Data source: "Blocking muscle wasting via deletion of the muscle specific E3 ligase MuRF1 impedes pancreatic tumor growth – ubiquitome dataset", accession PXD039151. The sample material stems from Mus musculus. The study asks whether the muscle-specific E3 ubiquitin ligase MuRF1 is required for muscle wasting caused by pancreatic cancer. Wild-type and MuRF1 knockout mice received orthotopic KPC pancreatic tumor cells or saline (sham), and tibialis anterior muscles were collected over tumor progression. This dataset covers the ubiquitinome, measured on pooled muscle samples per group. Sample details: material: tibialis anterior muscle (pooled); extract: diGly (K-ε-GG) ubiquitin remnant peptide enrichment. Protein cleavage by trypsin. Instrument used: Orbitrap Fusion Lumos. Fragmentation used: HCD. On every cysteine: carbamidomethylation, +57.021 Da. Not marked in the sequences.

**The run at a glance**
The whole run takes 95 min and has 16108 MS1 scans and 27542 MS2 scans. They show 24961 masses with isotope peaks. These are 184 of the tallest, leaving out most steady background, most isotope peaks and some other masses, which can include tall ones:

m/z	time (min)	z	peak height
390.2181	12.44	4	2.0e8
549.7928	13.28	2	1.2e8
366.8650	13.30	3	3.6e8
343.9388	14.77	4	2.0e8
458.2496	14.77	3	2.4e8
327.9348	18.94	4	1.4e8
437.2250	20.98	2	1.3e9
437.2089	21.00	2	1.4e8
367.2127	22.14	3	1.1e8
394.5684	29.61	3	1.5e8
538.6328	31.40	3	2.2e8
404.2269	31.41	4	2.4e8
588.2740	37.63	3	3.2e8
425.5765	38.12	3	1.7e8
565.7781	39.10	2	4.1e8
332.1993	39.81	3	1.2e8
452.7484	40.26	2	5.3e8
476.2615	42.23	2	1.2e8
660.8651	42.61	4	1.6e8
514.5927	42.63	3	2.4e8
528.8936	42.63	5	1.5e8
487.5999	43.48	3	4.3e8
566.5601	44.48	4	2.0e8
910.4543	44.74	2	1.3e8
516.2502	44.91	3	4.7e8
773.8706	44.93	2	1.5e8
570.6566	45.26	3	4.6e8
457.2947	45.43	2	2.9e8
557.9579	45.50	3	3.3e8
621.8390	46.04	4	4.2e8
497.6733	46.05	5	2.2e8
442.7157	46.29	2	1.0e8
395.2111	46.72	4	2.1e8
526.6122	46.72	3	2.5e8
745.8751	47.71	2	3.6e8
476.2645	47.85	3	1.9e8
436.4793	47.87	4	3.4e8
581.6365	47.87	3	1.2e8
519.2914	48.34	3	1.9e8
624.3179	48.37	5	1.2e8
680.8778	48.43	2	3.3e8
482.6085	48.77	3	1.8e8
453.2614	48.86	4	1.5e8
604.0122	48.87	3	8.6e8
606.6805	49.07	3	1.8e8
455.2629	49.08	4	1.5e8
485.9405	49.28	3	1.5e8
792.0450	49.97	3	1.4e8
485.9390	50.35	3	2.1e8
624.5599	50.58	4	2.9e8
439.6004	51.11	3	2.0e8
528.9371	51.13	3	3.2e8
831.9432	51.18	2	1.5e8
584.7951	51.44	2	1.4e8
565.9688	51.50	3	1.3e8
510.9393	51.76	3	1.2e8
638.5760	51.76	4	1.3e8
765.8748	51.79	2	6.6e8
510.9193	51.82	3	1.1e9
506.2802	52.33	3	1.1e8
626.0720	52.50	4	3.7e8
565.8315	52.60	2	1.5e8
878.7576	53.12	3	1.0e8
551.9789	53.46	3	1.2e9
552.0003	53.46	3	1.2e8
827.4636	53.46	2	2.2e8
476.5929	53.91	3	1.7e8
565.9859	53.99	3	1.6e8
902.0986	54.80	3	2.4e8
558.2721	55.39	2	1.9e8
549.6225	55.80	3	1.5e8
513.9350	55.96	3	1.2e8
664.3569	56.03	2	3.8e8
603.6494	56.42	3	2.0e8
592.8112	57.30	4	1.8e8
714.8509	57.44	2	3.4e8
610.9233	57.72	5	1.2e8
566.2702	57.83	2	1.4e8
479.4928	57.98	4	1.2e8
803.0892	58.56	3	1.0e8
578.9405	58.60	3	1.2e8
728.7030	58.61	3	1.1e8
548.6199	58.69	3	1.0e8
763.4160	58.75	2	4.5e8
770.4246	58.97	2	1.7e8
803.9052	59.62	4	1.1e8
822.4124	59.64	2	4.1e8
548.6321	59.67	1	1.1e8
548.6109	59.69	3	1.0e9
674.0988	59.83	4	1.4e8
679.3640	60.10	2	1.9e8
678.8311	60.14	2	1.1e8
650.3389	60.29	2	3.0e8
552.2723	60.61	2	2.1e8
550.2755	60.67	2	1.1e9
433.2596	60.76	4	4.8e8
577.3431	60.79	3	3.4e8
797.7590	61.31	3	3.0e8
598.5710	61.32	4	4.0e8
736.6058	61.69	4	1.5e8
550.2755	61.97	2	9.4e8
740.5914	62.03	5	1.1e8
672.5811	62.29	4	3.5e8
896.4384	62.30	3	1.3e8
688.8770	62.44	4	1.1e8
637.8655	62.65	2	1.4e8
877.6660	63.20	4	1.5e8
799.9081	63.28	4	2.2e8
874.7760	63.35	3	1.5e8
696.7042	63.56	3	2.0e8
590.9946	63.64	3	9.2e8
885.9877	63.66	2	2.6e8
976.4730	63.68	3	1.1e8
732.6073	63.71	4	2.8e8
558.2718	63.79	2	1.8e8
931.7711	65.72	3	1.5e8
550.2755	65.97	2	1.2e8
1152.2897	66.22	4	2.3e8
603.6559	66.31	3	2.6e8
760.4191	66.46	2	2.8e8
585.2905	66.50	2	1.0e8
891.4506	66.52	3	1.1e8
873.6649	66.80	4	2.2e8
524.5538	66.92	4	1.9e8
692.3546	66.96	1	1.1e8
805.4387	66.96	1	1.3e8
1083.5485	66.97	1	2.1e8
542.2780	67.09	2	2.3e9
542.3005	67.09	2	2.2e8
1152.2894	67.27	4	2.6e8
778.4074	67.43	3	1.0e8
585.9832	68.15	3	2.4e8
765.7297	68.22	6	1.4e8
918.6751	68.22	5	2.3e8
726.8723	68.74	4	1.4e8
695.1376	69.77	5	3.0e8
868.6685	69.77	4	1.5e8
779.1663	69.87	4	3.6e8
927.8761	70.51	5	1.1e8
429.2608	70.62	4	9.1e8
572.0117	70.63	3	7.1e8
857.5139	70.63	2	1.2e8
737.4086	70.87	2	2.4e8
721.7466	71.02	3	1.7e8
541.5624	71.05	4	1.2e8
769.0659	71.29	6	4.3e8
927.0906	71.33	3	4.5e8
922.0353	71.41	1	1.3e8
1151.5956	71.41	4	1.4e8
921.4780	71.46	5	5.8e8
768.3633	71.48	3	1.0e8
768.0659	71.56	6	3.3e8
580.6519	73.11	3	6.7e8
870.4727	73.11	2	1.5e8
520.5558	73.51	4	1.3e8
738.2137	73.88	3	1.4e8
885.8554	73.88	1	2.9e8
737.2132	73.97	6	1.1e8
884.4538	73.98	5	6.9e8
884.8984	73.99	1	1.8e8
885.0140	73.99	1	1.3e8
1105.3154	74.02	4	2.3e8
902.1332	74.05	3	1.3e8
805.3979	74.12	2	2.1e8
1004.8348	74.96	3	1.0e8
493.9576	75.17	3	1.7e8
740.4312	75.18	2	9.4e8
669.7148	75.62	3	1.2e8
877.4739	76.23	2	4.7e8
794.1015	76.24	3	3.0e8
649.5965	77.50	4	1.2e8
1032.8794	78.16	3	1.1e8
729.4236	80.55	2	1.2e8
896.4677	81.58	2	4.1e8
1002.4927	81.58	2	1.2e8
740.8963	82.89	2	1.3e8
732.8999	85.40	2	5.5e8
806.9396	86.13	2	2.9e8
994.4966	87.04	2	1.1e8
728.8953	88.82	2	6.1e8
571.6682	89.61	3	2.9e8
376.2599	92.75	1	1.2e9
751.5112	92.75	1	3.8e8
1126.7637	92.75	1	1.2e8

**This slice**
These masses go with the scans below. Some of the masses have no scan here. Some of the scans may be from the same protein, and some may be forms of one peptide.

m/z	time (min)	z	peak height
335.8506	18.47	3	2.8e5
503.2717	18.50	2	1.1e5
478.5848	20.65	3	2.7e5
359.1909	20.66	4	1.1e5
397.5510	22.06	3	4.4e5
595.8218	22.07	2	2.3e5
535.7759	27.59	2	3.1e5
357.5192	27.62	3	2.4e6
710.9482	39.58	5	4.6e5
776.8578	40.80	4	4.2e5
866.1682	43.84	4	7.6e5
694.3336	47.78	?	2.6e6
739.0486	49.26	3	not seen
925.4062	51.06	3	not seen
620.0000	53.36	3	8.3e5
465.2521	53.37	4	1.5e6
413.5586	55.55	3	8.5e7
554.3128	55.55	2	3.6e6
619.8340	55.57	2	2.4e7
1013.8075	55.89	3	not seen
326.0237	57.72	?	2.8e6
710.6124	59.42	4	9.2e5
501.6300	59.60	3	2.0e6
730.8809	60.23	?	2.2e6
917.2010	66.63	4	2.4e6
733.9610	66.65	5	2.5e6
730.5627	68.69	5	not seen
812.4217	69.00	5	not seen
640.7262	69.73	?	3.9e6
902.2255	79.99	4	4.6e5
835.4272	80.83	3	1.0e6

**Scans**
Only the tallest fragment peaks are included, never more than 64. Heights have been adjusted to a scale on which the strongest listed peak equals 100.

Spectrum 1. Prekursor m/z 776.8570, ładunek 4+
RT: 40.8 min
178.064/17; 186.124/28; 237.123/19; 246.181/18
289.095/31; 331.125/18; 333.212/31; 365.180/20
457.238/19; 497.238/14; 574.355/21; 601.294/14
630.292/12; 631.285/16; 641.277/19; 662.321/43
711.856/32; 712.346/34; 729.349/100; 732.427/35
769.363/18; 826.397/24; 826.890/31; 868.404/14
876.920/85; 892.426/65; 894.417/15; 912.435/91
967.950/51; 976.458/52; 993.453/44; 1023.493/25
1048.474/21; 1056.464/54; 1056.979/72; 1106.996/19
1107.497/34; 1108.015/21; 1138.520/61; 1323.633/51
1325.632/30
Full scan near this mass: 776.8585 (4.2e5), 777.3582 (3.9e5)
ID: VGKGDSGQYTCQATNDVGKDMCSAQLSVK, probability 0.99
Source protein: Titin (Ttn, A2ASS6)
Peaks accounted for:
- 246.18: y2+ +VK
- 333.21: y3+ +S
- 574.36: y5+ +QL
- 732.43: y7+ +SA
- 1023.49: y9+ +MC
- 1138.52: y10+ +D
- 1323.63: y12+ +GK
- 662.32: y12++
- 711.86: y13++ +V
- 769.36: y14++ +D
- 826.40: y15++ +N
- 876.92: y16++ +T
- 912.44: y17++ +A
- 976.46: y18++ +Q
- 1056.46: y19++ +C
- 457.24: b5+
- 601.29: b7+ +SG
- 729.35: b8+ +Q
- 365.18: b8++
- 892.43: b9+ +Y
- 993.45: b10+ +T
- 497.24: b10++
- 641.28: b12++ +CQ
- 1107.00: b21++
- 868.40: y16-NH3++
- 967.95: y18-NH3++
- 186.12: internal GK
- 289.10: internal CQ
- 331.13: internal TND
- 1107.50: b21++ M+1

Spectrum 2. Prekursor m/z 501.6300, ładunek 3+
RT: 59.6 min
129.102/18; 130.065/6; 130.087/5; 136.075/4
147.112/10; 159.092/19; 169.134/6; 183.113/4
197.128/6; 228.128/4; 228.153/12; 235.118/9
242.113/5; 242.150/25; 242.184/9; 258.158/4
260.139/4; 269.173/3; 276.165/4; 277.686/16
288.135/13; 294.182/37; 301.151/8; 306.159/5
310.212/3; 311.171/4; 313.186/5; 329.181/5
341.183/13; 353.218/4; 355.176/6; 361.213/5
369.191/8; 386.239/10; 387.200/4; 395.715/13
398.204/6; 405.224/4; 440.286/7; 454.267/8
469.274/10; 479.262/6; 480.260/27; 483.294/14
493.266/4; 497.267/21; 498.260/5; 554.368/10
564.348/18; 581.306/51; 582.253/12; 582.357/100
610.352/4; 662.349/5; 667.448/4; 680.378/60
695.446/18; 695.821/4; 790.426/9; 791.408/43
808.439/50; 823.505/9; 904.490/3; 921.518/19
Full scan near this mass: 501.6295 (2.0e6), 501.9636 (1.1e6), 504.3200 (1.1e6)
ID: LKGSPVIQVTWFK, probability 0.99
Source protein: Titin (Ttn, A2ASS6)
Peaks accounted for:
- 147.11: y1+ +K
- 294.18: y2+ +F
- 480.26: y3+ +W
- 581.31: y4+ +T
- 680.38: y5+ +V
- 808.44: y6+ +Q
- 921.52: y7+ +I
- 242.18: b2+ +LK
- 386.24: b4+ +GS
- 483.29: b5+ +P
- 242.15: b5++
- 582.36: b6+ +V
- 695.45: b7+ +I
- 823.51: b8+ +Q
- 129.10: y1-H2O+
- 130.09: y1-NH3+
- 790.43: y6-H2O+
- 791.41: y6-NH3+
- 395.72: y6-H2O++
- 904.49: y7-NH3+
- 564.35: b6-H2O+
- 554.37: a6+
- 667.45: a7+
- 169.13: internal PV-CO
- 197.13: internal PV
- 242.11: internal GSP
- 260.14: internal TW-CO
- 288.14: internal TW
- 310.21: internal PVI
- 311.17: internal QVT-H2O
- 329.18: internal QVT
- 341.18: internal GSPV
- 369.19: internal VTW-H2O
- 387.20: internal VTW
- 440.29: internal VIQV
- 159.09: imm. W

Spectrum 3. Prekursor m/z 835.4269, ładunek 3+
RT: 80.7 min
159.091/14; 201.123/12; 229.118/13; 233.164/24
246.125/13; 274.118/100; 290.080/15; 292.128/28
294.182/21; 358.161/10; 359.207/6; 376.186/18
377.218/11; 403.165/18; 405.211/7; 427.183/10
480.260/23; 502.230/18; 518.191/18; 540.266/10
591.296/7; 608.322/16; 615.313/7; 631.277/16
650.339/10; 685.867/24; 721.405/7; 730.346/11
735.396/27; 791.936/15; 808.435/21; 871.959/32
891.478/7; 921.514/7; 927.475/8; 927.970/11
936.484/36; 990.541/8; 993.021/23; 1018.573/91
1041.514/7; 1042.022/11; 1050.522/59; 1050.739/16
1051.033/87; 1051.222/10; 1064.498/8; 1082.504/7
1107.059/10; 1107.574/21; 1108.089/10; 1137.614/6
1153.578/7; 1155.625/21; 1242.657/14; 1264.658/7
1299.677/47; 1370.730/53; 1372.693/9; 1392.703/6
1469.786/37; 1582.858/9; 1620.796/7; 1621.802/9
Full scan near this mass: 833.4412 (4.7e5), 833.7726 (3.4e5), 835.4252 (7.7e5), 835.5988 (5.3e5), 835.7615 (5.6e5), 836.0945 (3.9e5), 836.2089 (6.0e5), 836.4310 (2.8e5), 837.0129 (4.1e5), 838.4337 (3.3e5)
ID: GSFIDLECIVAGSHPISIQWFK, probability 0.99
Source protein: Titin (Ttn, A2ASS6)
Peaks accounted for:
- 294.18: y2+ +FK
- 480.26: y3+ +W
- 608.32: y4+ +Q
- 721.41: y5+ +I
- 808.44: y6+ +S
- 921.51: y7+ +I
- 1018.57: y8+ +P
- 1155.63: y9+ +H
- 1242.66: y10+ +S
- 1299.68: y11+ +G
- 650.34: y11++
- 1370.73: y12+ +A
- 685.87: y12++
- 1469.79: y13+ +V
- 735.40: y13++
- 1582.86: y14+ +I
- 791.94: y14++
- 871.96: y15++ +C
- 936.48: y16++ +E
- 993.02: y17++ +L
- 1050.52: y18++ +D
- 1107.06: y19++ +I
- 292.13: b3+ +GSF
- 405.21: b4+ +I
- 591.30: y4-NH3+
- 1137.61: y9-H2O+
- 927.48: y16-H2O++
- 927.97: y16-NH3++
- 1041.51: y18-H2O++
- 1042.02: y18-NH3++
- 274.12: b3-H2O+
- 502.23: b5-H2O+
- 615.31: b6-H2O+
- 377.22: a4+
- 201.12: internal IS
- 229.12: internal ID
- 290.08: internal EC
- 358.16: internal DLE
- 376.19: internal FID
- 403.17: internal LEC
- 518.19: internal DLEC
- 159.09: imm. W
- 1051.03: y18++ M+1

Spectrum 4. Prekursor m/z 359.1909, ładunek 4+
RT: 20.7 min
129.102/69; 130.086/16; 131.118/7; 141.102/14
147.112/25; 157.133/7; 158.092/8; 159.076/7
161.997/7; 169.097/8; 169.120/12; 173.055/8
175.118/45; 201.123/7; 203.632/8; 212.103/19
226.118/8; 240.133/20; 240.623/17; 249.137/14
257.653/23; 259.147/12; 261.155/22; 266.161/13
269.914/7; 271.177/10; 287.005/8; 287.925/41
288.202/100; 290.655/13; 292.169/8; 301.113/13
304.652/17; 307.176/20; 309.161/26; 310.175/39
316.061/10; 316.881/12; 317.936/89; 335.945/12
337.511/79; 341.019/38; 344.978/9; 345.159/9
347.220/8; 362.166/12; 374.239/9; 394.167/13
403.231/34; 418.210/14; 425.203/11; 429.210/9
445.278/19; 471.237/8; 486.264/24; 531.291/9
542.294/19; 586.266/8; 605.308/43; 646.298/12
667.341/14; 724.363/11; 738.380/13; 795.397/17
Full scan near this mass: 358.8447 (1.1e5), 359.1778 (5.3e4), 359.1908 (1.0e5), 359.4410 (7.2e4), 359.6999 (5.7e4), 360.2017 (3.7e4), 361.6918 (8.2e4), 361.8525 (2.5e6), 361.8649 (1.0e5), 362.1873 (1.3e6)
ID: DGQKLPAGK(gg)DYK, probability 0.90
Source protein: Titin (Ttn, A2ASS6)
Peaks accounted for:
- 147.11: y1+ +K
- 310.18: y2+ +Y
- 425.20: y3+ +D
- 667.34: y4+ +K(gg)
- 724.36: y5+ +G
- 795.40: y6+ +A
- 173.06: b2+ +DG
- 301.11: b3+ +Q
- 429.21: b4+ +K
- 542.29: b5+ +L
- 129.10: y1-H2O+
- 130.09: y1-NH3+

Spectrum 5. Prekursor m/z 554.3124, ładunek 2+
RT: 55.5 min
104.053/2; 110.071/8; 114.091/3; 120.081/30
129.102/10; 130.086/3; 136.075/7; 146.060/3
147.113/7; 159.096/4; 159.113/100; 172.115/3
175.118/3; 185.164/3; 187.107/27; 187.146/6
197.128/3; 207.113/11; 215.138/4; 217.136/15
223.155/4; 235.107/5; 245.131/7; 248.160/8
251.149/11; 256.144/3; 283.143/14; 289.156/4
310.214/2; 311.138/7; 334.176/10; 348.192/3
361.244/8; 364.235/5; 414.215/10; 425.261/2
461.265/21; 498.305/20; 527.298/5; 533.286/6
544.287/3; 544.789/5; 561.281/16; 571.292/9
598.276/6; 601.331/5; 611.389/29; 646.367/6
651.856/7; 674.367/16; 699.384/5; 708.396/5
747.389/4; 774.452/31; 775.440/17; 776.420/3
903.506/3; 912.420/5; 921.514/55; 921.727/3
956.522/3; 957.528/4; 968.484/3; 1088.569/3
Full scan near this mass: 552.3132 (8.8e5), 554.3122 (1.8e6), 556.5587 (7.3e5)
ID: SVFYLHITK, probability 0.99
Source protein: Titin (Ttn, A2ASS6)
Peaks accounted for:
- 147.11: y1+ +K
- 248.16: y2+ +T
- 361.24: y3+ +I
- 498.31: y4+ +H
- 611.39: y5+ +L
- 774.45: y6+ +Y
- 921.51: y7+ +F
- 461.27: y7++
- 187.11: b2+ +SV
- 334.18: b3+ +F
- 747.39: b6+ +YLH
- 129.10: y1-H2O+
- 130.09: y1-NH3+
- 903.51: y7-H2O+
- 159.11: a2+
- 187.15: internal IT-CO
- 197.13: internal IT-H2O
- 215.14: internal IT
- 223.16: internal LH-CO
- 251.15: internal LH
- 283.14: internal FY-CO
- 311.14: internal FY
- 364.24: internal LHI
- 414.22: internal YLH
- 527.30: internal YLHI
- 561.28: internal FYLH
- 110.07: imm. H
- 120.08: imm. F
- 136.08: imm. Y

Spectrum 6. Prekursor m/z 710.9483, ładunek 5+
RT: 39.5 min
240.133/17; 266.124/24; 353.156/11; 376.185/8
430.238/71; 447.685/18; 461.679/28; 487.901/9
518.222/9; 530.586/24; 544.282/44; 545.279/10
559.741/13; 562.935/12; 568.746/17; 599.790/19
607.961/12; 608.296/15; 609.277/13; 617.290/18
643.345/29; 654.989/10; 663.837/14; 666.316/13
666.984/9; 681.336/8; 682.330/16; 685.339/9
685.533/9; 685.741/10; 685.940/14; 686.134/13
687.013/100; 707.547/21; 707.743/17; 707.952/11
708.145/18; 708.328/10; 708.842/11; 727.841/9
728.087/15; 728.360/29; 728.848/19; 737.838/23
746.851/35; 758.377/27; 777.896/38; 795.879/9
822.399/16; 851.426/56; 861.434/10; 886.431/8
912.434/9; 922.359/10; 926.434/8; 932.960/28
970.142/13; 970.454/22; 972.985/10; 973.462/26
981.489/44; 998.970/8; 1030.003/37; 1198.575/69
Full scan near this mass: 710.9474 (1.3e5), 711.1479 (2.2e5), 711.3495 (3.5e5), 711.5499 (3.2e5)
ID: AGHSQCSGHLTVKEPPYFVEKPQSQDVNPGTR, probability 0.99
Source protein: Titin (Ttn, A2ASS6)
Peaks accounted for:
- 430.24: y4+
- 544.28: y5+ +N
- 643.35: y6+ +V
- 758.38: y7+ +D
- 886.43: y8+ +Q
- 973.46: y9+ +S
- 1198.58: y11+ +PQ
- 599.79: y11++
- 663.84: y12++ +K
- 728.36: y13++ +E
- 777.90: y14++ +V
- 851.43: y15++ +F
- 932.96: y16++ +Y
- 981.49: y17++ +P
- 1030.00: y18++ +P
- 687.01: y18+++
- 266.12: b3+ +AGH
- 353.16: b4+ +S
- 922.36: b9+
- 461.68: b9++
- 518.22: b10++ +L
- 568.75: b11++ +T
- 682.33: b13++ +VK
- 746.85: b14++ +E
- 530.59: b15+++ +P
- 562.94: b16+++ +P
- 617.29: b17+++ +Y
- 998.97: b18++ +F
- 666.32: b18+++
- 972.99: y17-NH3++
- 559.74: b11-H2O++
- 609.28: b12-H2O++
- 737.84: b14-H2O++
- 707.55: prec-NH3^5
- 376.19: internal FVE
- 707.74: prec-NH3^5 M+1

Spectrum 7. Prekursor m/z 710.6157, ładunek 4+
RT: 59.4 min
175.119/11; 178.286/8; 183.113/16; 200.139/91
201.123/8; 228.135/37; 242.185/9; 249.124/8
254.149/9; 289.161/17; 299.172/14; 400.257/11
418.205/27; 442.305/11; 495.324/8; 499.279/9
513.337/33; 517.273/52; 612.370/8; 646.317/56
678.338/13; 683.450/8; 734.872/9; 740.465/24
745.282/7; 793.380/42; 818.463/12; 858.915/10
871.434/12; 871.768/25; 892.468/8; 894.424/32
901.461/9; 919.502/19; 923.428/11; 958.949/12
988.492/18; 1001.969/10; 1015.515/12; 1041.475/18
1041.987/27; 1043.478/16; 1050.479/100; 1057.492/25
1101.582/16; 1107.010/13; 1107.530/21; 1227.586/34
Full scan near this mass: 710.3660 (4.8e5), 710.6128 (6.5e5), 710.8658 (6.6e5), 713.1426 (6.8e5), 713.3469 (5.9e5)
ID: NLASLKIPSAEMNDKGLYTFEVENR, probability 0.99
Source protein: Titin (Ttn, A2ASS6)
Peaks accounted for:
- 175.12: y1+ +R
- 289.16: y2+ +N
- 418.21: y3+ +E
- 517.27: y4+ +V
- 646.32: y5+ +E
- 793.38: y6+ +F
- 894.42: y7+ +T
- 1057.49: y8+ +Y
- 1227.59: y10+ +GL
- 678.34: y11++ +K
- 1001.97: y17++
- 1050.48: y18++ +P
- 1107.01: y19++ +I
- 871.43: y23+++
- 228.14: b2+ +NL
- 299.17: b3+ +A
- 499.28: b5+ +SL
- 740.47: b7+ +KI
- 1041.48: y18-H2O++
- 1041.99: y18-NH3++
- 1015.52: b19-NH3++
- 200.14: a2+
- 183.11: internal SL-H2O
- 201.12: internal SL
- 242.19: internal LK
- 249.12: internal TF
- 400.26: internal ASLK
- 871.77: y23+++ M+1

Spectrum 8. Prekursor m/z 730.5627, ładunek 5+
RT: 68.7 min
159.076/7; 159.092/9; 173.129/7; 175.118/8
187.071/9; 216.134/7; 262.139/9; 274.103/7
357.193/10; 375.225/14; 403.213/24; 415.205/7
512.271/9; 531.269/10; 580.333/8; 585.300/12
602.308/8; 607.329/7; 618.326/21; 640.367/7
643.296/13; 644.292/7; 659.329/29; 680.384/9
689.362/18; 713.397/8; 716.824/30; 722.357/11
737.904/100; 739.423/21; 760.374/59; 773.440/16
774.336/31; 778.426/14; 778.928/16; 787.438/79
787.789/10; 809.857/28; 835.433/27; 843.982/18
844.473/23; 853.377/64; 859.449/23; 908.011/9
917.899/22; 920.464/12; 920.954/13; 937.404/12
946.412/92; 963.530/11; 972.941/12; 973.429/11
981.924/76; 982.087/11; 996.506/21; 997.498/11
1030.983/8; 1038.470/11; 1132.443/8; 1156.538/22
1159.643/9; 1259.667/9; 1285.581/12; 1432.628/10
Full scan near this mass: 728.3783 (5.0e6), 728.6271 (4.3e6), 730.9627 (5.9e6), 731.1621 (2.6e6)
ID: KSPFFDIKPVSIDVIAGESADFECHVTGAQPMR, probability 0.99
Source protein: Titin (Ttn, A2ASS6)
Peaks accounted for:
- 175.12: y1+ +R
- 403.21: y3+ +PM
- 531.27: y4+ +Q
- 602.31: y5+ +A
- 659.33: y6+ +G
- 760.37: y7+ +T
- 859.45: y8+ +V
- 996.51: y9+ +H
- 1156.54: y10+ +C
- 1285.58: y11+ +E
- 643.30: y11++
- 1432.63: y12+ +F
- 716.82: y12++
- 774.34: y13++ +D
- 809.86: y14++ +A
- 853.38: y15++ +S
- 917.90: y16++ +E
- 946.41: y17++ +G
- 981.92: y18++ +A
- 1038.47: y19++ +I
- 216.13: b2+ +KS
- 607.33: b5+ +PFF
- 722.36: b6+ +D
- 835.43: b7+ +I
- 963.53: b8+ +K
- 1159.64: b10+ +PV
- 580.33: b10++
- 680.38: b12++ +SI
- 737.90: b13++ +D
- 787.44: b14++ +V
- 843.98: b15++ +I
- 908.01: b17++ +AG
- 997.50: b27+++
- 937.40: y17-H2O++
- 973.43: y18-NH3++
- 778.43: b14-H2O++
- 778.93: b14-NH3++
- 159.08: internal SA
- 187.07: internal GE
- 274.10: internal GES
- 512.27: internal PVSID

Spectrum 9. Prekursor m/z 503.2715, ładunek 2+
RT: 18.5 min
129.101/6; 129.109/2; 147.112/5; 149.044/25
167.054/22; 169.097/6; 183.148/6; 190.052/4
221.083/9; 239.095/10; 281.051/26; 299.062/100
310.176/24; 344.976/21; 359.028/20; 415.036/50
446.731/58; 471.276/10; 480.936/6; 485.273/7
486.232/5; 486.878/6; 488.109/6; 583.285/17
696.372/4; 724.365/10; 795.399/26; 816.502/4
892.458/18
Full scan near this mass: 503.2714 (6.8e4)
Relative to scan 4, this peptide measures about 428.21 Da lighter. Recurring here: that scan's y1+, y2+, y5+ and y6+.
ID: LPAGK(gg)DYK, probability 0.99
Source protein: Titin (Ttn, A2ASS6)
Peaks accounted for:
- 147.11: y1+ +K
- 310.18: y2+ +Y
- 724.37: y5+ +GK(gg)D
- 795.40: y6+ +A
- 892.46: y7+ +P
- 446.73: y7++
- 696.37: b6+
- 129.10: y1-H2O+
- 183.15: a2+
- 486.23: internal AGK(gg)D
- 583.29: internal PAGK(gg)D

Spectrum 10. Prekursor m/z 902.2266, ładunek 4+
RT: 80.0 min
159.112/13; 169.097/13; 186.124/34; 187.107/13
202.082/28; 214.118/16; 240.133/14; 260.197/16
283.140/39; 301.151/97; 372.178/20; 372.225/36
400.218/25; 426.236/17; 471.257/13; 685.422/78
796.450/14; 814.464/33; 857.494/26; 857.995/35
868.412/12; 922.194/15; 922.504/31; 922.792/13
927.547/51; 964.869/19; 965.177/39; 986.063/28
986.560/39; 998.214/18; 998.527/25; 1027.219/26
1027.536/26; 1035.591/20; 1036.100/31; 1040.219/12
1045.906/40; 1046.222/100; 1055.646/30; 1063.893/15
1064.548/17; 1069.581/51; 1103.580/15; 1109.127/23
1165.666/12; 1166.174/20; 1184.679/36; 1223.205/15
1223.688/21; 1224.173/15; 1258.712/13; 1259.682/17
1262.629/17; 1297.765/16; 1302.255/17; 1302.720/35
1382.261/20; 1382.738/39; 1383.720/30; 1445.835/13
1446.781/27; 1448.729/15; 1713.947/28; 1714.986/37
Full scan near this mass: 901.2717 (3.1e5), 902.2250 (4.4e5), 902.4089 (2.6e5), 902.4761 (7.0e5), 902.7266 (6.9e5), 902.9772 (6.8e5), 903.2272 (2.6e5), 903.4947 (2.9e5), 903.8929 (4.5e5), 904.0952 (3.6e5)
ID: VSNVAGSVECSADLFVKEPATFIEKLEPSQLLK, probability 0.99
Source protein: Titin (Ttn, A2ASS6)
Peaks accounted for:
- 260.20: y2+ +LK
- 685.42: y6+
- 814.46: y7+ +E
- 927.55: y8+ +L
- 1055.65: y9+ +K
- 1184.68: y10+ +E
- 1297.77: y11+ +I
- 1713.95: y15+
- 857.49: y15++
- 986.06: y17++ +KE
- 1035.59: y18++ +V
- 1109.13: y19++ +F
- 1165.67: y20++ +L
- 1223.21: y21++ +D
- 1258.71: y22++ +A
- 1382.26: y24++ +CS
- 1446.78: y25++ +E
- 187.11: b2+ +VS
- 301.15: b3+ +N
- 400.22: b4+ +V
- 471.26: b5+ +A
- 796.45: y7-H2O+
- 169.10: b2-H2O+
- 283.14: b3-H2O+
- 159.11: a2+
- 372.23: a4+
- 186.12: internal NV-CO
- 202.08: internal SN
- 214.12: internal NV
- 426.24: internal KEPA
- 858.00: y15++ M+1
- 986.56: y17++ M+1
- 1036.10: y18++ M+1
- 1166.17: y20++ M+1

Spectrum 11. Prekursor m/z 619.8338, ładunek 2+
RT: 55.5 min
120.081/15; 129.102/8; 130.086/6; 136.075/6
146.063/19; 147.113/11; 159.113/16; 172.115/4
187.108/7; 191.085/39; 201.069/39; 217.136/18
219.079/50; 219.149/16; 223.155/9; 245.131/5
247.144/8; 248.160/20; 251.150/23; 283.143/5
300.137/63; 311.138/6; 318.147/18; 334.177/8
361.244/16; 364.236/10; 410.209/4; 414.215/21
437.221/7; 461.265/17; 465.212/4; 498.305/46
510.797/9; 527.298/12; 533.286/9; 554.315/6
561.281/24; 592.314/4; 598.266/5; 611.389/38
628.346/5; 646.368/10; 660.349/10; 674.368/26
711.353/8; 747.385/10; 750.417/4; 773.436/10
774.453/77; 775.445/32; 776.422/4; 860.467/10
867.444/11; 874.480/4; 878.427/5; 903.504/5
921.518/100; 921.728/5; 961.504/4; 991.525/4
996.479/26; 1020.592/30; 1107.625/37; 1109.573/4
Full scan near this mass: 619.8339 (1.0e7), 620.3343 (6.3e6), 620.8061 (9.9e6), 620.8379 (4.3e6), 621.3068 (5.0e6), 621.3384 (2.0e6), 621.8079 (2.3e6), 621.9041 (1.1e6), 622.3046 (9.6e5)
Compared with scan 5, this peptide measures about 131.04 Da heavier. The two peak together, so the shorter may have broken off the longer in the ion source. The peaks in common include scan 5's y1+, y2+, y3+, y4+, y5+, y6+, y7+ and y7++. Shifted by that mass: scan 5's b2+ to 318.15 (b3+ here), b3+ to 465.21 (b4+ here), b6+ to 878.43 (b7+ here).
ID: MSVFYLHITK, probability 0.99
Source protein: Titin (Ttn, A2ASS6)
Peaks accounted for:
- 147.11: y1+ +K
- 248.16: y2+ +T
- 361.24: y3+ +I
- 498.31: y4+ +H
- 611.39: y5+ +L
- 774.45: y6+ +Y
- 921.52: y7+ +F
- 461.27: y7++
- 1020.59: y8+ +V
- 510.80: y8++
- 1107.63: y9+ +S
- 554.32: y9++
- 219.08: b2+ +MS
- 318.15: b3+ +V
- 465.21: b4+ +F
- 878.43: b7+ +YLH
- 991.53: b8+ +I
- 129.10: y1-H2O+
- 130.09: y1-NH3+
- 903.50: y7-H2O+
- 201.07: b2-H2O+
- 300.14: b3-H2O+
- 191.09: a2+
- 437.22: a4+
- 159.11: internal SV-CO
- 187.11: internal SV
- 219.15: internal VF-CO
- 223.16: internal LH-CO
- 247.14: internal VF
- 251.15: internal LH
- 283.14: internal FY-CO
- 311.14: internal FY
- 334.18: internal SVF
- 364.24: internal LHI
- 410.21: internal VFY
- 414.22: internal YLH
- 527.30: internal YLHI
- 561.28: internal FYLH
- 120.08: imm. F
- 136.08: imm. Y
Probably co-isolated: MIEGVLYEMR, charge 2, m/z 620.81; its peaks: b2+ 245.13, y4+ 598.27, y5+ 711.35, y7+ 867.44, y8+ 996.48, y9+ 1109.57

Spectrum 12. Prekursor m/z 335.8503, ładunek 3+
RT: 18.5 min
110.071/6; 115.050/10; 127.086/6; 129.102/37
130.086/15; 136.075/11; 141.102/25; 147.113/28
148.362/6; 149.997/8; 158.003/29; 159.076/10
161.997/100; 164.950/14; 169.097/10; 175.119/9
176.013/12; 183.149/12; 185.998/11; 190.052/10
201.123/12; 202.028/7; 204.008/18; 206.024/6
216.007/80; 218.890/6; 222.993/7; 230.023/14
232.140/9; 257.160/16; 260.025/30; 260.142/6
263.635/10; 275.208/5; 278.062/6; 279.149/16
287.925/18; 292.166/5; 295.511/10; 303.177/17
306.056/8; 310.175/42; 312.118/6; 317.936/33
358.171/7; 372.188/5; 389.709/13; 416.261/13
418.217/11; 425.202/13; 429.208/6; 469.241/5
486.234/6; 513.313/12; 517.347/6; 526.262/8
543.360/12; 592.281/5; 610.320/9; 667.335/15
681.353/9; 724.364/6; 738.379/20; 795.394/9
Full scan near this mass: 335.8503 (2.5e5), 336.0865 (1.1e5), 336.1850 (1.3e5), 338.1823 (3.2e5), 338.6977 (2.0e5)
The same neutral mass as scan 9, in a different charge state and at about the same time. Shared peaks include that scan's y1+, y2+, y5+ and y6+.
ID: LPAGK(gg)DYK, probability 0.99
Source protein: Titin (Ttn, A2ASS6)
Peaks accounted for:
- 147.11: y1+ +K
- 310.18: y2+ +Y
- 425.20: y3+ +D
- 667.34: y4+ +K(gg)
- 724.36: y5+ +G
- 795.39: y6+ +A
- 129.10: y1-H2O+
- 130.09: y1-NH3+
- 292.17: y2-H2O+
- 183.15: a2+
- 136.08: imm. Y

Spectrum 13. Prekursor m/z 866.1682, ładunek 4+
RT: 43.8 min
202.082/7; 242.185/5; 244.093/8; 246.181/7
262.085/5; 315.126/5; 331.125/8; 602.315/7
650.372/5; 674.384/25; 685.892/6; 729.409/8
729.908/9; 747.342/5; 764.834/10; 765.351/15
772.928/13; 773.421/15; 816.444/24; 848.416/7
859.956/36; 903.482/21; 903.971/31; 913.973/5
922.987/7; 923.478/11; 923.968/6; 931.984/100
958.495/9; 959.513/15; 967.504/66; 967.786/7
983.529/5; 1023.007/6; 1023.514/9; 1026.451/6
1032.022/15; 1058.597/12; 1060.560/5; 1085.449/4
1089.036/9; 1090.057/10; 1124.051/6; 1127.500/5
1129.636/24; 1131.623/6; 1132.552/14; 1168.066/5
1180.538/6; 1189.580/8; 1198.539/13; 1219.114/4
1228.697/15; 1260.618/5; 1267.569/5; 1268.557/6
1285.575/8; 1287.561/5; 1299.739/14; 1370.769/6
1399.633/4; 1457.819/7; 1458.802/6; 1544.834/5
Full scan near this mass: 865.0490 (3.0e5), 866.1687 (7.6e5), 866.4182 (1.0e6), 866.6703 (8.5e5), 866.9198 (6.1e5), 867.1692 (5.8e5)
ID: LKDSGTYTCTASNEAGSSSSSAAVAVREPPSFVK, probability 0.99
Source protein: Titin (Ttn, A2ASS6)
Peaks accounted for:
- 246.18: y2+ +VK
- 674.38: y6+
- 959.51: y8+ +RE
- 1058.60: y9+ +V
- 1129.64: y10+ +A
- 1228.70: y11+ +V
- 1299.74: y12+ +A
- 650.37: y12++
- 1370.77: y13+ +A
- 685.89: y13++
- 1457.82: y14+ +S
- 729.41: y14++
- 1544.83: y15+ +S
- 772.93: y15++
- 816.44: y16++ +S
- 859.96: y17++ +S
- 903.48: y18++ +S
- 931.98: y19++ +G
- 967.50: y20++ +A
- 1032.02: y21++ +E
- 1089.04: y22++ +N
- 1132.55: y23++ +S
- 1168.07: y24++ +A
- 242.19: b2+ +LK
- 602.32: b6+
- 1026.45: b9+ +YTC
- 1127.50: b10+ +T
- 1198.54: b11+ +A
- 1285.58: b12+ +S
- 1399.63: b13+ +N
- 764.83: b14++ +E
- 922.99: y19-H2O++
- 923.48: y19-NH3++
- 958.50: y20-H2O++
- 1023.01: y21-H2O++
- 1023.51: y21-NH3++
- 1124.05: y23-NH3++
- 848.42: b8-H2O+
- 1180.54: b11-H2O+
- 1267.57: b12-H2O+
- 1268.56: b12-NH3+
- 202.08: internal SN
- 244.09: internal NE
- 262.09: internal TC
- 331.13: internal SNE
- 729.91: y14++ M+1

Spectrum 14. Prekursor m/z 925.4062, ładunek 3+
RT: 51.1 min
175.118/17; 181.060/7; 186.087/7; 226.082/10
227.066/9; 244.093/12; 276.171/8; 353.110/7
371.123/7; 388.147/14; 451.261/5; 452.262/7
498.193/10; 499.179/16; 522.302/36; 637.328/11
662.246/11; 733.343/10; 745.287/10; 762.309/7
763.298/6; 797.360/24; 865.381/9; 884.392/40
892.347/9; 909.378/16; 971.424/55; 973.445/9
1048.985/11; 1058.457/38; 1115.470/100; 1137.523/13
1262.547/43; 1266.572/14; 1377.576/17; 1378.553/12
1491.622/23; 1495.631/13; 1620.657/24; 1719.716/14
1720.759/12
ID: QDSGQYTFKVENDFGSSSCDAYLR, probability 0.99
Source protein: Titin (Ttn, A2ASS6)
Peaks accounted for:
- 175.12: y1+ +R
- 451.26: y3+ +YL
- 522.30: y4+ +A
- 637.33: y5+ +D
- 797.36: y6+ +C
- 884.39: y7+ +S
- 971.42: y8+ +S
- 1058.46: y9+ +S
- 1115.47: y10+ +G
- 1262.55: y11+ +F
- 1377.58: y12+ +D
- 1491.62: y13+ +N
- 1620.66: y14+ +E
- 1719.72: y15+ +V
- 244.09: b2+ +QD
- 388.15: b4+ +SG
- 226.08: b2-H2O+
- 227.07: b2-NH3+
- 371.12: b4-NH3+
- 498.19: b5-H2O+
- 499.18: b5-NH3+
- 662.25: b6-NH3+
- 762.31: b7-H2O+
- 763.30: b7-NH3+
- 909.38: b8-H2O+
- 1137.52: b10-NH3+
- 1266.57: b11-NH3+
- 1495.63: b13-NH3+
- 186.09: internal GQ
- 276.17: internal FK

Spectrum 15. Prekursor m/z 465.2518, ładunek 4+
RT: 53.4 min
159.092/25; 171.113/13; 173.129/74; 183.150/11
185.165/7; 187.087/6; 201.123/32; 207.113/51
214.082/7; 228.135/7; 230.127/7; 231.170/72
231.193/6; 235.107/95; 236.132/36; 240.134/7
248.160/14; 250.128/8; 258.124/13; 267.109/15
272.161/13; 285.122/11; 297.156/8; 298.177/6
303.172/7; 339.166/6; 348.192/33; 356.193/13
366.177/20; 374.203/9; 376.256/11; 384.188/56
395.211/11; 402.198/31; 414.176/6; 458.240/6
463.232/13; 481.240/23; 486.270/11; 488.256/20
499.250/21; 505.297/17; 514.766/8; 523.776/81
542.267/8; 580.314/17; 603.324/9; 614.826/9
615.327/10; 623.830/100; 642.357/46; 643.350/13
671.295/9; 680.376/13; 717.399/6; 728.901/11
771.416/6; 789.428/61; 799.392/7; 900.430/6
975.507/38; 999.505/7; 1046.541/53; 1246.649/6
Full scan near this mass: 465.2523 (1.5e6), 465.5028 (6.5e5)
ID: VAGSSPISIAWFHEKTK, probability 0.99
Source protein: Titin (Ttn, A2ASS6)
Peaks accounted for:
- 248.16: y2+ +TK
- 376.26: y3+ +K
- 505.30: y4+ +E
- 642.36: y5+ +H
- 789.43: y6+ +F
- 395.21: y6++
- 975.51: y7+ +W
- 488.26: y7++
- 1046.54: y8+ +A
- 523.78: y8++
- 580.31: y9++ +I
- 1246.65: y10+ +S
- 623.83: y10++
- 680.38: y11++ +I
- 728.90: y12++ +P
- 486.27: y12+++
- 171.11: b2+ +VA
- 228.14: b3+ +G
- 402.20: b5+ +SS
- 499.25: b6+ +P
- 771.42: y6-H2O+
- 514.77: y8-H2O++
- 614.83: y10-H2O++
- 615.33: y10-NH3++
- 297.16: b4-H2O+
- 384.19: b5-H2O+
- 481.24: b6-H2O+
- 374.20: a5+
- 173.13: internal IS-CO
- 201.12: internal IS
- 230.13: internal AW-CO
- 258.12: internal AW
- 267.11: internal HE
- 272.16: internal SIA
- 298.18: internal SPI
- 414.18: internal FHE
- 458.24: internal SIAW
- 159.09: imm. W

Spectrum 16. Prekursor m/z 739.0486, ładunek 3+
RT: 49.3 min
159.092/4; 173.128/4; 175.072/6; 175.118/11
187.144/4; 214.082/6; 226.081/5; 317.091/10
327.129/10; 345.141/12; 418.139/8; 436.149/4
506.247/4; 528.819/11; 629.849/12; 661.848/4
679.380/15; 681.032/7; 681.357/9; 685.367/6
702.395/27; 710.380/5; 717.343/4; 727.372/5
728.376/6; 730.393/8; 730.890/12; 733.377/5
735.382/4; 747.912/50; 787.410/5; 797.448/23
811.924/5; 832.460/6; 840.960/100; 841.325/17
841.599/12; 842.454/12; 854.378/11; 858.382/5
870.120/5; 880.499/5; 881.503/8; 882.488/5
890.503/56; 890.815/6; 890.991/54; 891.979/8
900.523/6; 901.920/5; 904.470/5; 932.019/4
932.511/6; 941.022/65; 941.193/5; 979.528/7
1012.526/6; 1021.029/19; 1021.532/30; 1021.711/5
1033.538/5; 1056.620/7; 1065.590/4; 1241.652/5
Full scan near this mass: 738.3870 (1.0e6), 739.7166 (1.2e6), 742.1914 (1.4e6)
ID: SSCTVSVHVSDRVVPPSFVR, probability 0.99
Source protein: Titin (Ttn, A2ASS6)
Peaks accounted for:
- 175.12: y1+ +R
- 702.40: y6+
- 900.52: y8+ +VV
- 1056.62: y9+ +R
- 528.82: y9++
- 629.85: y11++ +SD
- 679.38: y12++ +V
- 747.91: y13++ +H
- 797.45: y14++ +V
- 840.96: y15++ +S
- 890.50: y16++ +V
- 941.02: y17++ +T
- 175.07: b2+ +SS
- 436.15: b4+ +CT
- 858.38: b8+
- 1021.03: b19++
- 685.37: y6-NH3+
- 1241.65: y11-NH3+
- 832.46: y15-NH3++
- 881.50: y16-H2O++
- 932.02: y17-H2O++
- 932.51: y17-NH3++
- 1012.53: y18-NH3++
- 317.09: b3-H2O+
- 418.14: b4-H2O+
- 733.38: prec-NH3+++
- 1021.53: b19++ M+1

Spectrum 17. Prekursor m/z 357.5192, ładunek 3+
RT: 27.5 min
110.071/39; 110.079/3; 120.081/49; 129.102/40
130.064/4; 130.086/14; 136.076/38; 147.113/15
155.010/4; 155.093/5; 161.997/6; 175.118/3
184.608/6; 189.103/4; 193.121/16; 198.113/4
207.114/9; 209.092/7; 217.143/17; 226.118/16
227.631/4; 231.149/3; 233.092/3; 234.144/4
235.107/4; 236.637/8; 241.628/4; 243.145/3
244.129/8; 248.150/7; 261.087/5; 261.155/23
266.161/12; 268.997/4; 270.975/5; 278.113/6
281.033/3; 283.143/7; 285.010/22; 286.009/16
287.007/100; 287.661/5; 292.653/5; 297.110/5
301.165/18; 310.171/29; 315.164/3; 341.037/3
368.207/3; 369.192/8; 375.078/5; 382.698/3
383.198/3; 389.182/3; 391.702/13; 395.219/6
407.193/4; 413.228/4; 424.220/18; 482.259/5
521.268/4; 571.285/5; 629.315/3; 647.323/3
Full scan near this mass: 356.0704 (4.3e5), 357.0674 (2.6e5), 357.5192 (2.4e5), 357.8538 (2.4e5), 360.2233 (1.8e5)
ID: HKFSFYNK, probability 0.99
Source protein: Titin (Ttn, A2ASS6)
Peaks accounted for:
- 147.11: y1+ +K
- 261.16: y2+ +N
- 424.22: y3+ +Y
- 571.29: y4+ +F
- 266.16: b2+ +HK
- 413.23: b3+ +F
- 647.32: b5+ +SF
- 129.10: y1-H2O+
- 130.09: y1-NH3+
- 243.15: y2-H2O+
- 244.13: y2-NH3+
- 407.19: y3-NH3+
- 248.15: b2-H2O+
- 395.22: b3-H2O+
- 198.11: b3-H2O++
- 241.63: b4-H2O++
- 629.32: b5-H2O+
- 315.16: b5-H2O++
- 110.07: imm. H
- 120.08: imm. F
- 136.08: imm. Y

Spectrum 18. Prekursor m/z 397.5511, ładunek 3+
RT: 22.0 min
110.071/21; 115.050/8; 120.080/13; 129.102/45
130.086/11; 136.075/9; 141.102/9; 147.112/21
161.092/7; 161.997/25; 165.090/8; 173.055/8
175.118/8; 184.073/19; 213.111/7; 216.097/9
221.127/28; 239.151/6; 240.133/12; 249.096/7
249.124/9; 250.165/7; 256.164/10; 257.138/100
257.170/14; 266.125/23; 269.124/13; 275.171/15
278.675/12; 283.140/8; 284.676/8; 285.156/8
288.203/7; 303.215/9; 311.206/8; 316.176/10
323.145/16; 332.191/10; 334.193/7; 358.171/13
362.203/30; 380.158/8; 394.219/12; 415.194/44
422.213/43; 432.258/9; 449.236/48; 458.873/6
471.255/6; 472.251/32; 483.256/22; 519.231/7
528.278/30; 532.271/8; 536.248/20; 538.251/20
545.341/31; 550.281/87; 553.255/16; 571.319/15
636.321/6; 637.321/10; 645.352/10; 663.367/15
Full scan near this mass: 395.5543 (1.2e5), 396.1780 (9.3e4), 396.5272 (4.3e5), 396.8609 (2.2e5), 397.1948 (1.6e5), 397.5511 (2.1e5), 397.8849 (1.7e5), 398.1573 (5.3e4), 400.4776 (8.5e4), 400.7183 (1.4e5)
ID: DGK(gg)LLTSSQK, probability 0.99
Source protein: Titin (Ttn, A2ASS6)
Peaks accounted for:
- 147.11: y1+ +K
- 275.17: y2+ +Q
- 362.20: y3+ +S
- 449.24: y4+ +S
- 550.28: y5+ +T
- 663.37: y6+ +L
- 332.19: y6++
- 173.06: b2+ +DG
- 415.19: b3+ +K(gg)
- 528.28: b4+ +L
- 129.10: y1-H2O+
- 130.09: y1-NH3+
- 532.27: y5-H2O+
- 645.35: y6-H2O+

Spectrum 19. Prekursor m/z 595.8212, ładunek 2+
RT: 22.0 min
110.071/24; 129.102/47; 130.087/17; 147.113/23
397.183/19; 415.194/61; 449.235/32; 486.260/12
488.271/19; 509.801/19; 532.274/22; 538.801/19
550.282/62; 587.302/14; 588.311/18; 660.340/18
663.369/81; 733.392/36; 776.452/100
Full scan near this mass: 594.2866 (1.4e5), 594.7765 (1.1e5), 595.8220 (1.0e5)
The same neutral mass as scan 18, in a different charge state and at about the same time. Shared peaks include that scan's b3+, y1+, y4+, y5+ and y6+.
ID: DGK(gg)LLTSSQK, probability 0.99
Source protein: Titin (Ttn, A2ASS6)
Peaks accounted for:
- 147.11: y1+ +K
- 449.24: y4+ +SSQ
- 550.28: y5+ +T
- 663.37: y6+ +L
- 776.45: y7+ +L
- 509.80: y8++ +K(gg)
- 415.19: b3+ +DGK(gg)
- 129.10: y1-H2O+
- 130.09: y1-NH3+
- 532.27: y5-H2O+
- 397.18: b3-H2O+
- 587.30: prec-NH3++

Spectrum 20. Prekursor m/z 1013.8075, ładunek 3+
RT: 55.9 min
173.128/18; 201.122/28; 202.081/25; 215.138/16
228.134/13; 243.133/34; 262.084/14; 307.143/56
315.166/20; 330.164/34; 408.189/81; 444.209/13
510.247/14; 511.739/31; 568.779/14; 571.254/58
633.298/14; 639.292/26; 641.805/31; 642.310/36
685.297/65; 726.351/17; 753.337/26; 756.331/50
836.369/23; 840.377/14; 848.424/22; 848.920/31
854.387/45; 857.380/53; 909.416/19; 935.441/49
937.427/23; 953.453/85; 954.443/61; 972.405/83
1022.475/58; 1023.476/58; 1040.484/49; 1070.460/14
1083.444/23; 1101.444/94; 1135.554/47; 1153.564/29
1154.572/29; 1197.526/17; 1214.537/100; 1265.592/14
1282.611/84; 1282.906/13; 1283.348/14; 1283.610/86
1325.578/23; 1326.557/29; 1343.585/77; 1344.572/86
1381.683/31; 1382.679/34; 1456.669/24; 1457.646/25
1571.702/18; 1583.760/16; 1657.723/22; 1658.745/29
ID: LVCHENTVSLEVSNLELEDTANYTCK at M+1, probability 0.90
Source protein: Titin (Ttn, A2ASS6)
Peaks accounted for:
- 307.14: y2+ +CK
- 408.19: y3+ +T
- 571.25: y4+ +Y
- 685.30: y5+ +N
- 756.33: y6+ +A
- 857.38: y7+ +T
- 972.41: y8+ +D
- 1101.44: y9+ +E
- 1214.54: y10+ +L
- 1343.59: y11+ +E
- 1456.67: y12+ +L
- 1657.72: y14+ +SN
- 510.25: b4+
- 639.29: b5+ +E
- 753.34: b6+ +N
- 854.39: b7+ +T
- 953.45: b8+ +V
- 1040.48: b9+ +S
- 1153.56: b10+ +L
- 1282.61: b11+ +E
- 641.81: b11++
- 1381.68: b12+ +V
- 848.42: b15++ +SNL
- 1083.44: y9-H2O+
- 1197.53: y10-NH3+
- 1325.58: y11-H2O+
- 1326.56: y11-NH3+
- 836.37: b7-H2O+
- 935.44: b8-H2O+
- 1022.48: b9-H2O+
- 1023.48: b9-NH3+
- 511.74: b9-H2O++
- 1135.55: b10-H2O+
- 568.78: b10-NH3++
- 1265.59: b11-NH3+
- 633.30: b11-NH3++
- 726.35: b13-NH3++
- 173.13: internal TV-CO
- 201.12: internal TV
- 202.08: internal SN
- 215.14: internal LE-CO
- 228.13: internal NL
- 243.13: internal LE
- 262.08: internal TC
- 315.17: internal NTV
- 330.16: internal SLE
- 444.21: internal ENTV
- 642.31: b11++ M+1
- 848.92: b15++ M+1
- 1154.57: b10+ M+1
- 1283.61: b11+ M+1
- 1382.68: b12+ M+1

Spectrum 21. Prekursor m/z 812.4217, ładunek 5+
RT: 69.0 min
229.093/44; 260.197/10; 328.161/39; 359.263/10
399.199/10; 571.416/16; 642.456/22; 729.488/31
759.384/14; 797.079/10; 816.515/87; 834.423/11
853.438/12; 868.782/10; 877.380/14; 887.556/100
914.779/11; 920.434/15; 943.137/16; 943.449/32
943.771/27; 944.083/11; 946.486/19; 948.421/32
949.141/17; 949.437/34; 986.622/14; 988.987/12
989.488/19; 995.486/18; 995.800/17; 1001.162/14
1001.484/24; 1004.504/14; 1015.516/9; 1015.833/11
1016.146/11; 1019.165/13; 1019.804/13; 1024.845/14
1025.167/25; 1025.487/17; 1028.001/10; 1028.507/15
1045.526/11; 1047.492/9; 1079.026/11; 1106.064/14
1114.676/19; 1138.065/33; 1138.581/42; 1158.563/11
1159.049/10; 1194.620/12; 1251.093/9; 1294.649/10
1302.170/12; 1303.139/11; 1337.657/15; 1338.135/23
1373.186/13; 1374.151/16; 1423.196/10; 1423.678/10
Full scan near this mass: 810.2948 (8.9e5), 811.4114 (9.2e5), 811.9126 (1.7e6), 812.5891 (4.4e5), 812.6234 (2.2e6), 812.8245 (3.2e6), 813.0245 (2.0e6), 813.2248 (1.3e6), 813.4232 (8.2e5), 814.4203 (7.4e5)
ID: NNVASLVINKVDHSDVGEYTCKAENSVGAVASSAVLVIK, probability 0.90
Source protein: Titin (Ttn, A2ASS6)
Peaks accounted for:
- 260.20: y2+ +IK
- 359.26: y3+ +V
- 571.42: y5+ +VL
- 642.46: y6+ +A
- 729.49: y7+ +S
- 816.52: y8+ +S
- 887.56: y9+ +A
- 986.62: y10+ +V
- 1114.68: y12+ +GA
- 229.09: b2+ +NN
- 328.16: b3+ +V
- 399.20: b4+ +A
- 853.44: b16++
- 946.49: b18++ +GE
- 1028.00: b19++ +Y
- 1158.56: b21++ +TC
- 1423.20: b26++
- 1001.16: b28+++ +VG
- 1024.85: b29+++ +A
- 1028.51: b19++ M+1

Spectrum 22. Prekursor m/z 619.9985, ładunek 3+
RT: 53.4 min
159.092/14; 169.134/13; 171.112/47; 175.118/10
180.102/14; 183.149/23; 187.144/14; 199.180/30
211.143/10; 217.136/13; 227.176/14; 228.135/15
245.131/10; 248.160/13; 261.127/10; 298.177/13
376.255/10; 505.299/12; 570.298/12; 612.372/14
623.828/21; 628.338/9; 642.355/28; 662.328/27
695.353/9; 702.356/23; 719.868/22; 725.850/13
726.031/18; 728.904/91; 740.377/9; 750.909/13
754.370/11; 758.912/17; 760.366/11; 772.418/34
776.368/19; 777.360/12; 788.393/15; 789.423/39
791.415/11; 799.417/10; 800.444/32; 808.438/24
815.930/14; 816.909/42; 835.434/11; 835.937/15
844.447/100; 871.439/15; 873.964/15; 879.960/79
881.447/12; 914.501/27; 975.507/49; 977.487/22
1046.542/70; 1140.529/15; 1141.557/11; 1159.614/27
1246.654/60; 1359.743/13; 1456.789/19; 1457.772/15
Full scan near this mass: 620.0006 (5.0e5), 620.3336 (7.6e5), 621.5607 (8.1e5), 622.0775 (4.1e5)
The same neutral mass as scan 15, in a different charge state and at about the same time. The peaks in common include scan 15's y4+, y5+, y6+, y7+, y8+, y10+, y10++ and y12++.
ID: VAGSSPISIAWFHEKTK, probability 0.99
Source protein: Titin (Ttn, A2ASS6)
Peaks accounted for:
- 248.16: y2+ +TK
- 376.26: y3+ +K
- 505.30: y4+ +E
- 642.36: y5+ +H
- 789.42: y6+ +F
- 975.51: y7+ +W
- 1046.54: y8+ +A
- 1159.61: y9+ +I
- 1246.65: y10+ +S
- 623.83: y10++
- 1359.74: y11+ +I
- 1456.79: y12+ +P
- 728.90: y12++
- 772.42: y13++ +S
- 815.93: y14++ +S
- 844.45: y15++ +G
- 879.96: y16++ +A
- 171.11: b2+ +VA
- 228.14: b3+ +G
- 835.43: y15-H2O++
- 835.94: y15-NH3++
- 871.44: y16-NH3++
- 183.15: internal PI-CO
- 211.14: internal PI
- 298.18: internal SPI
- 159.09: imm. W

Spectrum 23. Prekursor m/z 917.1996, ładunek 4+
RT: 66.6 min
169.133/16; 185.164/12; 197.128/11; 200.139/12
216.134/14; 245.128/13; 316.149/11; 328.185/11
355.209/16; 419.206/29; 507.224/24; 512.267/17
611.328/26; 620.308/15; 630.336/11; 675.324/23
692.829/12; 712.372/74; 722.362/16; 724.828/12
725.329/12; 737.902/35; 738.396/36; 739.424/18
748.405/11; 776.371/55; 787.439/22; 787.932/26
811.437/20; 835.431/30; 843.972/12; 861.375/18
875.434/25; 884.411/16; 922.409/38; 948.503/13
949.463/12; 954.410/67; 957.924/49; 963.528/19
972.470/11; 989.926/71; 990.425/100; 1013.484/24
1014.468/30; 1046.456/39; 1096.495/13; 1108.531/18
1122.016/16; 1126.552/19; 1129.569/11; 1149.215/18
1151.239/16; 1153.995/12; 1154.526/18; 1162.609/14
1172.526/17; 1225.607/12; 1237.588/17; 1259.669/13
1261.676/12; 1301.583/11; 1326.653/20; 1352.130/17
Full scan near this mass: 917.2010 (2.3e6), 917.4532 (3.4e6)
ID: KSPFFDIKPVSIDVIAGESADFECHVTGAQPM(ox)R at M+1, probability 0.85 or KSPFFDIKPVSIDVIAGESADFECHVTGAQP(ox)MR at M+1, probability 0.15
The site of the modification is ambiguous.
Source protein: Titin (Ttn, A2ASS6)
Peaks accounted for (best match):
- 419.21: y3+ +PM(ox)R
- 675.32: y6+ +GAQ
- 776.37: y7+ +T
- 875.43: y8+ +V
- 1172.53: y10+ +CH
- 1301.58: y11+ +E
- 724.83: y12++ +F
- 861.38: y15++ +SAD
- 954.41: y17++ +GE
- 989.93: y18++ +A
- 1046.46: y19++ +I
- 216.13: b2+ +KS
- 722.36: b6+
- 835.43: b7+ +I
- 963.53: b8+ +K
- 737.90: b13++
- 787.44: b14++ +V
- 843.97: b15++ +I
- 355.21: y3-CH4SO+
- 611.33: y6-CH4SO+
- 712.37: y7-CH4SO+
- 811.44: y8-CH4SO+
- 948.50: y9-CH4SO+
- 1108.53: y10-CH4SO+
- 1154.53: y10-H2O+
- 692.83: y12-CH4SO++
- 922.41: y17-CH4SO++
- 957.92: y18-CH4SO++
- 1014.47: y19-CH4SO++
- 316.15: internal SID
- 328.19: internal IDV
- 507.22: internal PFFD
- 620.31: internal PFFDI
- 748.41: internal PFFDIK
- 725.33: y12++ M+1
- 990.43: y18++ M+1

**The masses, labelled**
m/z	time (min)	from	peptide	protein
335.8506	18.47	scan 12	LPAGK(gg)DYK	Ttn
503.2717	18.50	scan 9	LPAGK(gg)DYK	Ttn
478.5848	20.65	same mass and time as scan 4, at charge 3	DGQKLPAGK(gg)DYK	Ttn
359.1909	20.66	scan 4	DGQKLPAGK(gg)DYK	Ttn
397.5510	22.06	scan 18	DGK(gg)LLTSSQK	Ttn
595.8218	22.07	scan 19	DGK(gg)LLTSSQK	Ttn
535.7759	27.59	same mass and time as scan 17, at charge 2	HKFSFYNK	Ttn
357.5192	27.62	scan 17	HKFSFYNK	Ttn
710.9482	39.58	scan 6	AGHSQCSGHLTVKEPPYFVEKPQSQDVNPGTR	Ttn
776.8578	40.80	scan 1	VGKGDSGQYTCQATNDVGKDMCSAQLSVK	Ttn
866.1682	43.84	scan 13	LKDSGTYTCTASNEAGSSSSSAAVAVREPPSFVK	Ttn
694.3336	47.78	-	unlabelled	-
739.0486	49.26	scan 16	SSCTVSVHVSDRVVPPSFVR	Ttn
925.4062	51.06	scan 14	QDSGQYTFKVENDFGSSSCDAYLR	Ttn
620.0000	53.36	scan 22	VAGSSPISIAWFHEKTK	Ttn
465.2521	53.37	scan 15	VAGSSPISIAWFHEKTK	Ttn
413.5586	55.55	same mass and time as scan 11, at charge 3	MSVFYLHITK	Ttn
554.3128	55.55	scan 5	SVFYLHITK	Ttn
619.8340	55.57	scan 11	MSVFYLHITK	Ttn
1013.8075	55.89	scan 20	LVCHENTVSLEVSNLELEDTANYTCK at M+1	Ttn
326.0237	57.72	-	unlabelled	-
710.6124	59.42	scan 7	NLASLKIPSAEMNDKGLYTFEVENR	Ttn
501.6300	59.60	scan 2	LKGSPVIQVTWFK	Ttn
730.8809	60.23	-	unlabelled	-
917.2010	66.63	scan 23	KSPFFDIKPVSIDVIAGESADFECHVTGAQPM(ox)R at M+1 (site uncertain)	Ttn
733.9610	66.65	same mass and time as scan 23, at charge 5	KSPFFDIKPVSIDVIAGESADFECHVTGAQPM(ox)R at M+1 (site uncertain)	Ttn
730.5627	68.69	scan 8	KSPFFDIKPVSIDVIAGESADFECHVTGAQPMR	Ttn
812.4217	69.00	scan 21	NNVASLVINKVDHSDVGEYTCKAENSVGAVASSAVLVIK	Ttn
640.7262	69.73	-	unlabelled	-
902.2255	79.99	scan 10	VSNVAGSVECSADLFVKEPATFIEKLEPSQLLK	Ttn
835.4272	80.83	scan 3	GSFIDLECIVAGSHPISIQWFK	Ttn

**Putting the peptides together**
- Scans 1, 2, 3, 4, 5, 6, 7, 8, 9, 10, 11, 12, 13, 14, 15, 16, 17, 18, 19, 20, 21, 22 and 23: 19 peptides of Titin (Ttn, A2ASS6). These scans cover residues 4568-4579, 4596-4629, 4649-4661, 5168-5200, 5577-5598, 5641-5672, 5895-5904, 6094-6117, 6173-6198, 6628-6645, 6711-6727, 7157-7189, 7221-7249, 7586-7610, 7614-7633 and 7960-7998 of its 35213 residues.